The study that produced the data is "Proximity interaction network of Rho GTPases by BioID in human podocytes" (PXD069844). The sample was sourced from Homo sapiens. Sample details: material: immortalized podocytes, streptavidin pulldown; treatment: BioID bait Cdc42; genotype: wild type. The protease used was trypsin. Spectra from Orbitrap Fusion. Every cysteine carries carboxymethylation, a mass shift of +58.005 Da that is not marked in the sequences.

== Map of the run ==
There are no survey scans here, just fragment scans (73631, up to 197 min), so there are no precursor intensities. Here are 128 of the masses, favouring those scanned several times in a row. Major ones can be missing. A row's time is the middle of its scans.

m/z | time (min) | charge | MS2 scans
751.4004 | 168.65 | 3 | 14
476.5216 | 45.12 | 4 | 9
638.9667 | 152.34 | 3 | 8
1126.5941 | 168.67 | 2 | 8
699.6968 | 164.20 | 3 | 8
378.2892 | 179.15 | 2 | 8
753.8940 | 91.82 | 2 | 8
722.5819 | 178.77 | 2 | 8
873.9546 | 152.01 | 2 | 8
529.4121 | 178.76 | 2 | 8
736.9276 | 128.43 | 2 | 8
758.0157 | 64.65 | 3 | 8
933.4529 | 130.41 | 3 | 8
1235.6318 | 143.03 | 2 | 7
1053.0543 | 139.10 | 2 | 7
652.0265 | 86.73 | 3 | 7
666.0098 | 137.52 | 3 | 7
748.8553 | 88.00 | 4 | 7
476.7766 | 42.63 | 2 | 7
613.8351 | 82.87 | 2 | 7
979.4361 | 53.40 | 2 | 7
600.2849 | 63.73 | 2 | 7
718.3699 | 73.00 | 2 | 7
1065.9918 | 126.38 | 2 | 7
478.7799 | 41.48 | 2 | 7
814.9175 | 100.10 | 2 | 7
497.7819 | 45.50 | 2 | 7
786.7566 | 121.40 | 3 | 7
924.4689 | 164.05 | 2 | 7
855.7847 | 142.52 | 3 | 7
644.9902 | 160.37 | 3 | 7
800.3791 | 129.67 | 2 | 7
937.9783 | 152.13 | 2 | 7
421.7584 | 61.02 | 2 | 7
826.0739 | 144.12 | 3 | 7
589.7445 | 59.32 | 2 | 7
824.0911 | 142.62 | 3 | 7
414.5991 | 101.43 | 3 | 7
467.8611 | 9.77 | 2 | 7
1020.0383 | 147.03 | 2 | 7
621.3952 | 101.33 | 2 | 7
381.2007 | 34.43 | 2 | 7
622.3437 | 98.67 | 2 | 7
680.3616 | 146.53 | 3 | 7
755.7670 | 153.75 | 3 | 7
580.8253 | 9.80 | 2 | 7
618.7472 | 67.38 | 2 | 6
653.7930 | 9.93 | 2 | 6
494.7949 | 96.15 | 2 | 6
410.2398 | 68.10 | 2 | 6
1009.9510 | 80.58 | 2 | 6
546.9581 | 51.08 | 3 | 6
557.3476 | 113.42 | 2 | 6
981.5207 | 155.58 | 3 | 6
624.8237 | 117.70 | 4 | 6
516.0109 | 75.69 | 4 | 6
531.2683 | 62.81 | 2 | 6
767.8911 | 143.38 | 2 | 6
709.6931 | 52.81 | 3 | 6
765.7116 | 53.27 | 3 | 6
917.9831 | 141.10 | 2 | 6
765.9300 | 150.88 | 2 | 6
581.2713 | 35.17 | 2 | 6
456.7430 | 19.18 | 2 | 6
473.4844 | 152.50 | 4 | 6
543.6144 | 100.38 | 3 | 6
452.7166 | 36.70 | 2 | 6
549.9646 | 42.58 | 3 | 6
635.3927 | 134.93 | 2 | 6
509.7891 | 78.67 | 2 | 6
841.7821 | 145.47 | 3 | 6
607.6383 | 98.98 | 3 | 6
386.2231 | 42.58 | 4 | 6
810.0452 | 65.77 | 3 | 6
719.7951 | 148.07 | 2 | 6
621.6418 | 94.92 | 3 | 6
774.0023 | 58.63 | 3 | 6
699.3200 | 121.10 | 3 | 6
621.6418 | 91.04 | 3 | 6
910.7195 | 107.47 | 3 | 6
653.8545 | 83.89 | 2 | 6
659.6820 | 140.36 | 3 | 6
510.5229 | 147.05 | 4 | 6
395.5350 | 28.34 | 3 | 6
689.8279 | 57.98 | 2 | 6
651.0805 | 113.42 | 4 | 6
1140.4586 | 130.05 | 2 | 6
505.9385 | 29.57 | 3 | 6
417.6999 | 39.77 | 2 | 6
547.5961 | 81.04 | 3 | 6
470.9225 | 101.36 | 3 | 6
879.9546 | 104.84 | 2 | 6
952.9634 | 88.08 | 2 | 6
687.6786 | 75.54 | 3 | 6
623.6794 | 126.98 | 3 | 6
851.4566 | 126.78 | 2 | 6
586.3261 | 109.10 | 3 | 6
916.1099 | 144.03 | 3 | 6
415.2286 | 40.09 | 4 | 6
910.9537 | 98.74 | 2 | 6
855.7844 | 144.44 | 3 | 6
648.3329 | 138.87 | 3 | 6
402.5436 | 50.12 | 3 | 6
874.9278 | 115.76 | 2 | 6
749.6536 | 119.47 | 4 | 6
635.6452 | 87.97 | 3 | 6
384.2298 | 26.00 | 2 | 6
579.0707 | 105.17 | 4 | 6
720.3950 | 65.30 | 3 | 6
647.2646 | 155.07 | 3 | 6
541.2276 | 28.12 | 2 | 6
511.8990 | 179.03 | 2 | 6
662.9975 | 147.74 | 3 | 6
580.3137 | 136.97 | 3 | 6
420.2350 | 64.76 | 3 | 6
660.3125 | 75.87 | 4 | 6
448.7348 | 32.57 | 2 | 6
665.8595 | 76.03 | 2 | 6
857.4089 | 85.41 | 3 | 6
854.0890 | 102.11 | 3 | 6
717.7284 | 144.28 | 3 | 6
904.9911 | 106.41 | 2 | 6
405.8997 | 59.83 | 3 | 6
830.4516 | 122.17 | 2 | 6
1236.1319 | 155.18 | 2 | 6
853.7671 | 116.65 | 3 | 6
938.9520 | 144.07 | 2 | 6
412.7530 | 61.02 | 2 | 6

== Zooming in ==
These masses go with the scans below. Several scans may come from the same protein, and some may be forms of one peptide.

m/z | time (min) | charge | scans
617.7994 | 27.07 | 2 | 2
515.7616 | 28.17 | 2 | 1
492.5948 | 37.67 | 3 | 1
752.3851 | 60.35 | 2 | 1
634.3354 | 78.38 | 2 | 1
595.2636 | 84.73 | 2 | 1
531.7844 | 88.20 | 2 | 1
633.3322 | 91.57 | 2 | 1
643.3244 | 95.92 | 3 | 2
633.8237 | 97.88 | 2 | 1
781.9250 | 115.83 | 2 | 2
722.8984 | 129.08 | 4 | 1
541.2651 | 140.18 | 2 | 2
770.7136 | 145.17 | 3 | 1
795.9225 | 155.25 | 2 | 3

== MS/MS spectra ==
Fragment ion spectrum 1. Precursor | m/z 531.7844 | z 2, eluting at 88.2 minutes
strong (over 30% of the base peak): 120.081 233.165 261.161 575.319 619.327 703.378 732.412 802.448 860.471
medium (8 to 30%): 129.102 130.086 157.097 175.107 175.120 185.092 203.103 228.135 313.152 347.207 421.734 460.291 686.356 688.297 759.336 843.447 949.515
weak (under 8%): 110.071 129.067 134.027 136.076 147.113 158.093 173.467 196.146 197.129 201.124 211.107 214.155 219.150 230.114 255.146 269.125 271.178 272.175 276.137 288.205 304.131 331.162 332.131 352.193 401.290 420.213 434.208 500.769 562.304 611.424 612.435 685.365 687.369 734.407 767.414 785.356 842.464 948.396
Interpretation: TTQIGCLLR
Probability: 0.99
Fragment annotation: 158.093 [y1-NH3], 175.107 [a2], 175.120 [y1], 185.092 [b2-H2O], 203.103 [b2], 271.178 [y2-NH3], 288.205 [y2], 313.152 [b3-H2O], 331.162 [b3], 332.131 [int. IGC], 401.290 [y3], 562.304 [y4], 619.327 [y5], 732.412 [y6], 843.447 [y7-NH3], 860.471 [y7]

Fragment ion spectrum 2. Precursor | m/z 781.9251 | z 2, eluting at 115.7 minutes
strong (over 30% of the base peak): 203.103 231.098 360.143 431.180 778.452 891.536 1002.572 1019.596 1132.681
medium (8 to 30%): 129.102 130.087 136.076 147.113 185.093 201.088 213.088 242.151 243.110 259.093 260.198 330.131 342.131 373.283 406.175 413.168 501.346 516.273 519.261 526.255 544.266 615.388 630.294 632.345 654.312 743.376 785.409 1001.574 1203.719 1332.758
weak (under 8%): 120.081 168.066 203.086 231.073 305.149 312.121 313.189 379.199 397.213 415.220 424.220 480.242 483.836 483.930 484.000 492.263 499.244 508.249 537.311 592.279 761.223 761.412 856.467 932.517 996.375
Interpretation: TEEALQLYNQIIK
Probability: 0.99
Fragment annotation: 129.102 [y1-H2O], 130.087 [y1-NH3], 136.076 [imm. Y], 147.113 [y1], 201.088 [int. EA], 203.103 [a2], 213.088 [b2-H2O], 231.098 [b2], 242.151 [int. LQ], 243.110 [int. NQ], 259.093 [int. EE], 260.198 [y2], 312.121 [int. EEA-H2O], 313.189 [int. ALQ], 330.131 [int. EEA], 342.131 [b3-H2O], 360.143 [b3], 373.283 [y3], 406.175 [int. YNQ], 413.168 [b4-H2O], 431.180 [b4], 501.346 [y4], 516.273 [a5], 519.261 [int. QLYN], 526.255 [b5-H2O], 544.266 [b5], 615.388 [y5], 654.312 [b6-H2O], 778.452 [y6], 785.409 [b7], 891.536 [y7], 1002.572 [y8-NH3], 1019.596 [y8], 1132.681 [y9], 1203.719 [y10], 1332.758 [y11]

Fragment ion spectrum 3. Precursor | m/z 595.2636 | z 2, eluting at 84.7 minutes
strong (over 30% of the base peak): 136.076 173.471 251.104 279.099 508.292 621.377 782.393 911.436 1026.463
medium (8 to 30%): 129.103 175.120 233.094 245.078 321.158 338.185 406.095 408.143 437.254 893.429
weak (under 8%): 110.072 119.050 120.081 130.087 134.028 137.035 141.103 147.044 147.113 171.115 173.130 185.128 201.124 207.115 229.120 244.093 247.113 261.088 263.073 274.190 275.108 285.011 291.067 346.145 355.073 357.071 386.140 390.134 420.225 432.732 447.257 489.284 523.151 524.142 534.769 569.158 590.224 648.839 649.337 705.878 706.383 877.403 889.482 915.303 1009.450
Interpretation: YDECLAVYR
Probability: 0.99
Fragment annotation: 136.076 [imm. Y], 171.115 [int. AV], 175.120 [y1], 185.128 [int. LA], 245.078 [int. DE], 247.113 [int. CL-CO], 251.104 [a2], 261.088 [b2-H2O], 263.073 [int. EC-CO], 275.108 [int. CL], 279.099 [b2], 291.067 [int. EC], 321.158 [y2-NH3], 338.185 [y2], 346.145 [int. CLA], 390.134 [b3-H2O], 406.095 [int. DEC], 408.143 [b3], 420.225 [y3-NH3], 437.254 [y3], 508.292 [y4], 569.158 [b4], 621.377 [y5], 782.393 [y6], 893.429 [y7-H2O], 911.436 [y7], 1026.463 [y8]

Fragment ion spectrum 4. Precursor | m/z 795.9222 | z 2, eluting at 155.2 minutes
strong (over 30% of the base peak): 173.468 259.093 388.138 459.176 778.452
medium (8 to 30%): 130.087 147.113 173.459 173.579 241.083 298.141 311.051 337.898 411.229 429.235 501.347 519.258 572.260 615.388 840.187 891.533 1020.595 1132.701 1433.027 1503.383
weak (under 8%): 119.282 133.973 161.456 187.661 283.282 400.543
Against scan 2, the neutral mass is about 27.99 Da heavier. The peaks in common include that scan's y1, y4, y5, y6 and y7. Moved by the same mass: that scan's b2 to 259.093, b3 to 388.138, b4 to 459.176, b5 to 572.260.
Interpretation: [Formyl]-TEEALQLYNQIIK
Probability: 0.90
Fragment annotation: 130.087 [y1-NH3], 147.113 [y1], 241.083 [b2-H2O], 259.093 [b2], 388.138 [b3], 459.176 [b4], 501.347 [y4], 519.258 [int. QLYN], 572.260 [b5], 615.388 [y5], 778.452 [y6], 891.533 [y7]

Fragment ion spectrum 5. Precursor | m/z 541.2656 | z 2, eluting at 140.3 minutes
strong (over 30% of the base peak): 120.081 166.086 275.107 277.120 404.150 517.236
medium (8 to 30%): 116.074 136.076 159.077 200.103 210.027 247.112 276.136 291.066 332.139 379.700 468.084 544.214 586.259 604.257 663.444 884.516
Interpretation: LCELLSAQF
Probability: 0.99
Fragment annotation: 120.081 [imm. F], 159.077 [int. SA], 166.086 [y1], 200.103 [int. AQ], 247.112 [a2], 275.107 [b2], 276.136 [y2-H2O], 277.120 [y2-NH3], 291.066 [int. CE], 404.150 [b3], 517.236 [b4]

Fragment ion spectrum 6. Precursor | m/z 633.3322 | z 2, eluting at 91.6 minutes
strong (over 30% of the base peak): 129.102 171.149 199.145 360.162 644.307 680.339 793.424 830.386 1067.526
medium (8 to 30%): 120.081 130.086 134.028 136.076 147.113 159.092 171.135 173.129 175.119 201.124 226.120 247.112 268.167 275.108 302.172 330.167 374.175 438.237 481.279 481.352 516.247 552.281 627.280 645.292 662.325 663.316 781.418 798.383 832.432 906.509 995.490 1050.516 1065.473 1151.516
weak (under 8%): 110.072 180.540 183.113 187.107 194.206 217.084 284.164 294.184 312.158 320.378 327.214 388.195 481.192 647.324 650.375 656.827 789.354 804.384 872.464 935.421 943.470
Interpretation: VVCLIQNGSFK
Probability: 0.99
Fragment annotation: 120.081 [imm. F], 129.102 [y1-H2O], 130.086 [y1-NH3], 147.113 [y1], 171.149 [a2], 199.145 [b2], 247.112 [int. CL-CO], 275.108 [int. CL], 294.184 [y2], 360.162 [b3], 374.175 [int. VCL], 388.195 [int. CLI], 438.237 [y4], 552.281 [y5], 662.325 [y6-H2O], 663.316 [y6-NH3], 680.339 [y6], 793.424 [y7], 906.509 [y8], 1067.526 [y9]

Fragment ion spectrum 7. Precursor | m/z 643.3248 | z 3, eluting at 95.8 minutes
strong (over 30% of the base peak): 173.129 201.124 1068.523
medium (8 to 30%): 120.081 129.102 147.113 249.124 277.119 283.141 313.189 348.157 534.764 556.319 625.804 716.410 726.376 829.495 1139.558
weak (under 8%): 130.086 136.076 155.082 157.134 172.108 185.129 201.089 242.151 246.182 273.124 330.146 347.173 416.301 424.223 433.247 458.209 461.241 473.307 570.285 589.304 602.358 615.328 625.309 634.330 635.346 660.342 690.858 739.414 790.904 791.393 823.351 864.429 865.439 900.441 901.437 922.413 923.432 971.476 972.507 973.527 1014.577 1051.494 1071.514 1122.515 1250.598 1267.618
Interpretation: TVFEALQAPACHENLVK
Probability: 0.99
Fragment annotation: 120.081 [imm. F], 129.102 [y1-H2O], 130.086 [y1-NH3], 147.113 [y1], 157.134 [int. AL-CO], 173.129 [a2], 185.129 [int. AL], 201.089 [int. EA], 201.124 [b2], 242.151 [int. LQ], 246.182 [y2], 249.124 [int. FE-CO], 277.119 [int. FE], 313.189 [int. ALQ], 330.146 [int. FEA-H2O], 348.157 [int. FEA], 461.241 [int. FEAL], 473.307 [y4], 534.764 [y9++], 570.285 [y10++], 602.358 [y5], 625.309 [y11-H2O++], 625.804 [y11-NH3++], 690.858 [y12++], 726.376 [y13++], 739.414 [y6], 790.904 [y14++], 864.429 [y15++], 900.441 [y7], 901.437 [y7 13C], 971.476 [y8], 1051.494 [y9-NH3], 1068.523 [y9], 1122.515 [y10-NH3], 1139.558 [y10], 1250.598 [y11-NH3], 1267.618 [y11]

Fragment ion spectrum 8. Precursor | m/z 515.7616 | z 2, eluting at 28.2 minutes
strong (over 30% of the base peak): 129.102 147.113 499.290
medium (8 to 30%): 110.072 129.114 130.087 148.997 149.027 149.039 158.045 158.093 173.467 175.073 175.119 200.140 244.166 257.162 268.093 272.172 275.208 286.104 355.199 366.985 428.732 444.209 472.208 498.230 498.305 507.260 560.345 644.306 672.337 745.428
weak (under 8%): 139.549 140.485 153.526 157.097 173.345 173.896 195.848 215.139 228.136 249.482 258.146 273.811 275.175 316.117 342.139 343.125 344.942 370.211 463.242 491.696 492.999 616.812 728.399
Interpretation: [Formyl]-EQGQGDLKK
Probability: 0.85
Next best: none of these (0.15)
Fragment annotation: 129.102 [y1-H2O], 130.087 [y1-NH3], 147.113 [y1], 158.045 [b1], 268.093 [b2-H2O], 275.208 [y2], 286.104 [b2], 343.125 [b3], 428.732 [y8-NH3++], 560.345 [y5], 728.399 [y7-NH3], 745.428 [y7]

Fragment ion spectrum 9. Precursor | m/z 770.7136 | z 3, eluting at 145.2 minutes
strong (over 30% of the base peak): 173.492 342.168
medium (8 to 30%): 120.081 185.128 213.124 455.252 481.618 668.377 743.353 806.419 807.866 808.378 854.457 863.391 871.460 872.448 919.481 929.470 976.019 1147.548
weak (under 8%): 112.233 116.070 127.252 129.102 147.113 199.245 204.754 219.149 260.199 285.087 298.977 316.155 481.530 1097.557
Interpretation: [Formyl]-AIELLQEFSDQHPENAAEIK
Probability: 0.40
Next best: none of these (0.60)
Fragment annotation: 120.081 [imm. F], 129.102 [y1-H2O], 147.113 [y1], 185.128 [a2], 213.124 [b2], 260.199 [y2], 342.168 [b3], 455.252 [b4], 743.353 [y13++], 807.866 [y14++], 863.391 [y15-NH3++], 871.460 [y8], 1097.557 [y19-NH3++]

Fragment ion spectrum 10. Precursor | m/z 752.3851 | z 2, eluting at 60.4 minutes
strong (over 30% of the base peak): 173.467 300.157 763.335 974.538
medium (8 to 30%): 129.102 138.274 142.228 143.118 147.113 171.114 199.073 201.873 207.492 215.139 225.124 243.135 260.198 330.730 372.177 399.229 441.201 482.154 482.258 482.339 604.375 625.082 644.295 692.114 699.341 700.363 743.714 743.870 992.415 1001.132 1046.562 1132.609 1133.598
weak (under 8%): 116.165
Interpretation: [Formyl]-TIESANQQTDKLK
Probability: 0.85
Next best: none of these (0.15)
Fragment annotation: 129.102 [y1-H2O], 147.113 [y1], 215.139 [a2], 225.124 [b2-H2O], 243.135 [b2], 260.198 [y2], 372.177 [b3], 441.201 [b4-H2O], 604.375 [y5], 644.295 [b6], 743.870 [prec-NH3++], 974.538 [y8], 1132.609 [y10]

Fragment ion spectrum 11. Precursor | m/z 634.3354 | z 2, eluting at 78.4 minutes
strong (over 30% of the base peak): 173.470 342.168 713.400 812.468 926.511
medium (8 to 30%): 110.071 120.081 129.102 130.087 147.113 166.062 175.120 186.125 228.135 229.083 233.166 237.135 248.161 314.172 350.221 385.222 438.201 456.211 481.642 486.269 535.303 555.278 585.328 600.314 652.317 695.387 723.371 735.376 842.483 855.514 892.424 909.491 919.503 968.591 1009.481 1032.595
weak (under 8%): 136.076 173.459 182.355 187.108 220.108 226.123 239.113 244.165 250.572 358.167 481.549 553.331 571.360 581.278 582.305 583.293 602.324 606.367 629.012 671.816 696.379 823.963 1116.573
Interpretation: [Formyl]-EALNVINTHTK
Probability: 0.90
Fragment annotation: 110.071 [imm. H], 129.102 [y1-H2O], 130.087 [y1-NH3], 147.113 [y1], 228.135 [int. LN], 229.083 [b2], 239.113 [int. TH], 248.161 [y2], 314.172 [a3], 342.168 [b3], 385.222 [y3], 438.201 [b4-H2O], 456.211 [b4], 486.269 [y4], 555.278 [b5], 582.305 [y5-H2O], 600.314 [y5], 695.387 [y6-H2O], 713.400 [y6], 812.468 [y7], 909.491 [y8-NH3], 926.511 [y8]

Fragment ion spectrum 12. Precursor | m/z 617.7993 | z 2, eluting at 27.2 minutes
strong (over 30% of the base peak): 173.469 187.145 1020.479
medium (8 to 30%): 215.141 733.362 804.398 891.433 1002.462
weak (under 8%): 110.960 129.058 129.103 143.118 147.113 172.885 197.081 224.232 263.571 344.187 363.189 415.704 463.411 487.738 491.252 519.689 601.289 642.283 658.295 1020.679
Interpretation: TIESANQQTDK
Probability: 0.99
Fragment annotation: 129.103 [y1-H2O], 147.113 [y1], 187.145 [a2], 215.141 [b2], 344.187 [b3], 363.189 [y3], 491.252 [y4], 601.289 [y5-H2O], 733.362 [y6], 804.398 [y7], 891.433 [y8], 1002.462 [y9-H2O], 1020.479 [y9]

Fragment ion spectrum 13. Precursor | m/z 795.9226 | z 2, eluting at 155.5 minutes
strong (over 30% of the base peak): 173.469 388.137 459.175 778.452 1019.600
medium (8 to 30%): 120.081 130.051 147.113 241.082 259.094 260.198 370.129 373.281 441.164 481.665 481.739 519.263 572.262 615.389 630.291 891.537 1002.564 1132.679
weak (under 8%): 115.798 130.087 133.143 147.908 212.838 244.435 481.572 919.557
Same precursor as scan 4 and at about the same time. The peaks in common include scan 4's b2, b3, b4, b5, y1, y5, y6 and y7.
Interpretation: [Formyl]-TEEALQLYNQIIK
Probability: 0.90
Fragment annotation: 130.051 [b1], 130.087 [y1-NH3], 147.113 [y1], 241.082 [b2-H2O], 259.094 [b2], 260.198 [y2], 370.129 [b3-H2O], 373.281 [y3], 388.137 [b3], 441.164 [b4-H2O], 459.175 [b4], 519.263 [int. QLYN], 572.262 [b5], 615.389 [y5], 778.452 [y6], 891.537 [y7], 1002.564 [y8-NH3], 1019.600 [y8], 1132.679 [y9]

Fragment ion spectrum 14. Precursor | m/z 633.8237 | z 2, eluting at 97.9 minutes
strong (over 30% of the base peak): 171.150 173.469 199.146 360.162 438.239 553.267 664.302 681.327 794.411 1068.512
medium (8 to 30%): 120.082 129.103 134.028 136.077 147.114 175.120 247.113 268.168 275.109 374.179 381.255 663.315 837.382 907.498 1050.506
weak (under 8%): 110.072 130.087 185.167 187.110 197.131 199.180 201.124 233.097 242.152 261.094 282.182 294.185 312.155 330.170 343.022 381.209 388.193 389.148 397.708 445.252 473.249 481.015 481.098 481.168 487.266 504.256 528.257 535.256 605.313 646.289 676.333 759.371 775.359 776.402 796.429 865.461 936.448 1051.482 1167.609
Compared with scan 6, the neutral mass is about 0.98 Da heavier. Shared peaks include scan 6's b2, b3, y1, y2 and y4. Shifted by that mass: that scan's y5 to 553.267, y6 to 681.327, y7 to 794.411, y8 to 907.498, y9 to 1068.512.
Interpretation: VVCLIQN[Deamidated]GSFK
Probability: 0.99
Fragment annotation: 120.082 [imm. F], 129.103 [y1-H2O], 130.087 [y1-NH3], 147.114 [y1], 171.150 [a2], 199.146 [b2], 233.097 [int. VC-CO], 242.152 [int. IQ], 247.113 [int. CL-CO], 261.094 [int. VC], 275.109 [int. CL], 294.185 [y2], 360.162 [b3], 374.179 [int. VCL], 388.193 [int. CLI], 397.708 [y7++], 438.239 [y4], 445.252 [a4], 473.249 [b4], 487.266 [int. VCLI], 535.256 [y5-H2O], 553.267 [y5], 663.315 [y6-H2O], 664.302 [y6-NH3], 681.327 [y6], 776.402 [y7-H2O], 794.411 [y7], 907.498 [y8], 1050.506 [y9-H2O], 1051.482 [y9-NH3], 1068.512 [y9]

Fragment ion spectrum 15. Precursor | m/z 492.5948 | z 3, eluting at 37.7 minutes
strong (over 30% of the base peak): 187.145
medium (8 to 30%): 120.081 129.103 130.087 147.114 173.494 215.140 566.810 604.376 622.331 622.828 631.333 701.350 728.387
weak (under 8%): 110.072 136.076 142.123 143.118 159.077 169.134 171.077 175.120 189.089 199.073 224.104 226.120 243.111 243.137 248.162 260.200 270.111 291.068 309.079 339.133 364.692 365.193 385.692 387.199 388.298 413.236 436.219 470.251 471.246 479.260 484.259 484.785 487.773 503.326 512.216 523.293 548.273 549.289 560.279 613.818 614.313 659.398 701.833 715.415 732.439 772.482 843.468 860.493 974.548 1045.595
Relative to scan 10, this peptide measures about 27.99 Da lighter. The peaks in common include scan 10's y1, y2, y5 and y8. Shifted by that mass: scan 10's b2 to 215.140.
Interpretation: TIESANQQTDKLK
Probability: 0.99
Fragment annotation: 129.103 [y1-H2O], 130.087 [y1-NH3], 147.114 [y1], 159.077 [int. SA], 187.145 [a2], 215.140 [b2], 243.111 [int. NQ], 243.137 [int. IE], 260.200 [y2], 388.298 [y3], 479.260 [y8-NH3++], 487.773 [y8++], 503.326 [y4], 523.293 [y9++], 566.810 [y10++], 604.376 [y5], 622.331 [y11-H2O++], 622.828 [y11-H2O++ 13C], 631.333 [y11++], 715.415 [y6-NH3], 732.439 [y6], 843.468 [y7-NH3], 860.493 [y7], 974.548 [y8]

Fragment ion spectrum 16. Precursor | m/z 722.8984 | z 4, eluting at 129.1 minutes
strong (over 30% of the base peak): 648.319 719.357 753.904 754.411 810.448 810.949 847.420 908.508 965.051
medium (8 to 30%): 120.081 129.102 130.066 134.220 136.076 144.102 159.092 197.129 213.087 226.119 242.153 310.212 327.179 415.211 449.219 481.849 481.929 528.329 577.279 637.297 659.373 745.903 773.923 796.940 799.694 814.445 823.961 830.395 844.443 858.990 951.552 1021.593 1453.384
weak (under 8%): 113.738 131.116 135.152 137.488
Interpretation: KISASLQSQSPEHLLPVLIQAAQLCR
Probability: 0.90
Fragment annotation: 197.129 [int. PV], 242.153 [int. LQ], 449.219 [y3], 577.279 [y4], 648.319 [y5], 719.357 [y6], 753.904 [b14++], 754.411 [b14++ 13C], 810.448 [b15++], 810.949 [b15++ 13C], 830.395 [y7-NH3], 847.420 [y7], 908.508 [b17++], 965.051 [b18++], 1021.593 [b19++]

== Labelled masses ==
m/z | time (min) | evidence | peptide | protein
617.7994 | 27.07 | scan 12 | TIESANQQTDK | SRP72
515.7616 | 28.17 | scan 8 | [Formyl]-EQGQGDLKK | SRP72
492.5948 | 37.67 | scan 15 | TIESANQQTDKLK | SRP72
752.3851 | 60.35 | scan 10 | [Formyl]-TIESANQQTDKLK | SRP72
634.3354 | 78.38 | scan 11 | [Formyl]-EALNVINTHTK | SRP72
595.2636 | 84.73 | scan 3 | YDECLAVYR | SRP72
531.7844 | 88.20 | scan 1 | TTQIGCLLR | AP2A2
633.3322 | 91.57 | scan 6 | VVCLIQNGSFK | SRP72
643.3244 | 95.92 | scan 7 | TVFEALQAPACHENLVK | AP2A2
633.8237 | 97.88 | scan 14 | VVCLIQN[Deamidated]GSFK | SRP72
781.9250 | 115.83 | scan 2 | TEEALQLYNQIIK | SRP72
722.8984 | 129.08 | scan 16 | KISASLQSQSPEHLLPVLIQAAQLCR | SRP72
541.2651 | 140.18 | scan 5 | LCELLSAQF | AP2A2
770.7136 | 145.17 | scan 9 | [Formyl]-AIELLQEFSDQHPENAAEIK (only a guess) | SRP72, if the peptide is right
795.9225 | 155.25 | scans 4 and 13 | [Formyl]-TEEALQLYNQIIK | SRP72

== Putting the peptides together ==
- Scans 1, 5 and 7: 3 peptides of AP-2 complex subunit alpha-2 (AP2A2, O94973). These scans cover residues 481-497, 898-906 and 931-939 of its 939 residues.
- Scans 2, 3, 4, 6, 8, 10, 11, 12, 13, 14, 15 and 16: 8 peptides of Signal recognition particle subunit SRP72 (SRP72, O76094). These scans cover residues 52-73, 100-112, 125-133, 242-254, 325-350 and 545-553 of its 671 residues. Scan 9 may belong here too.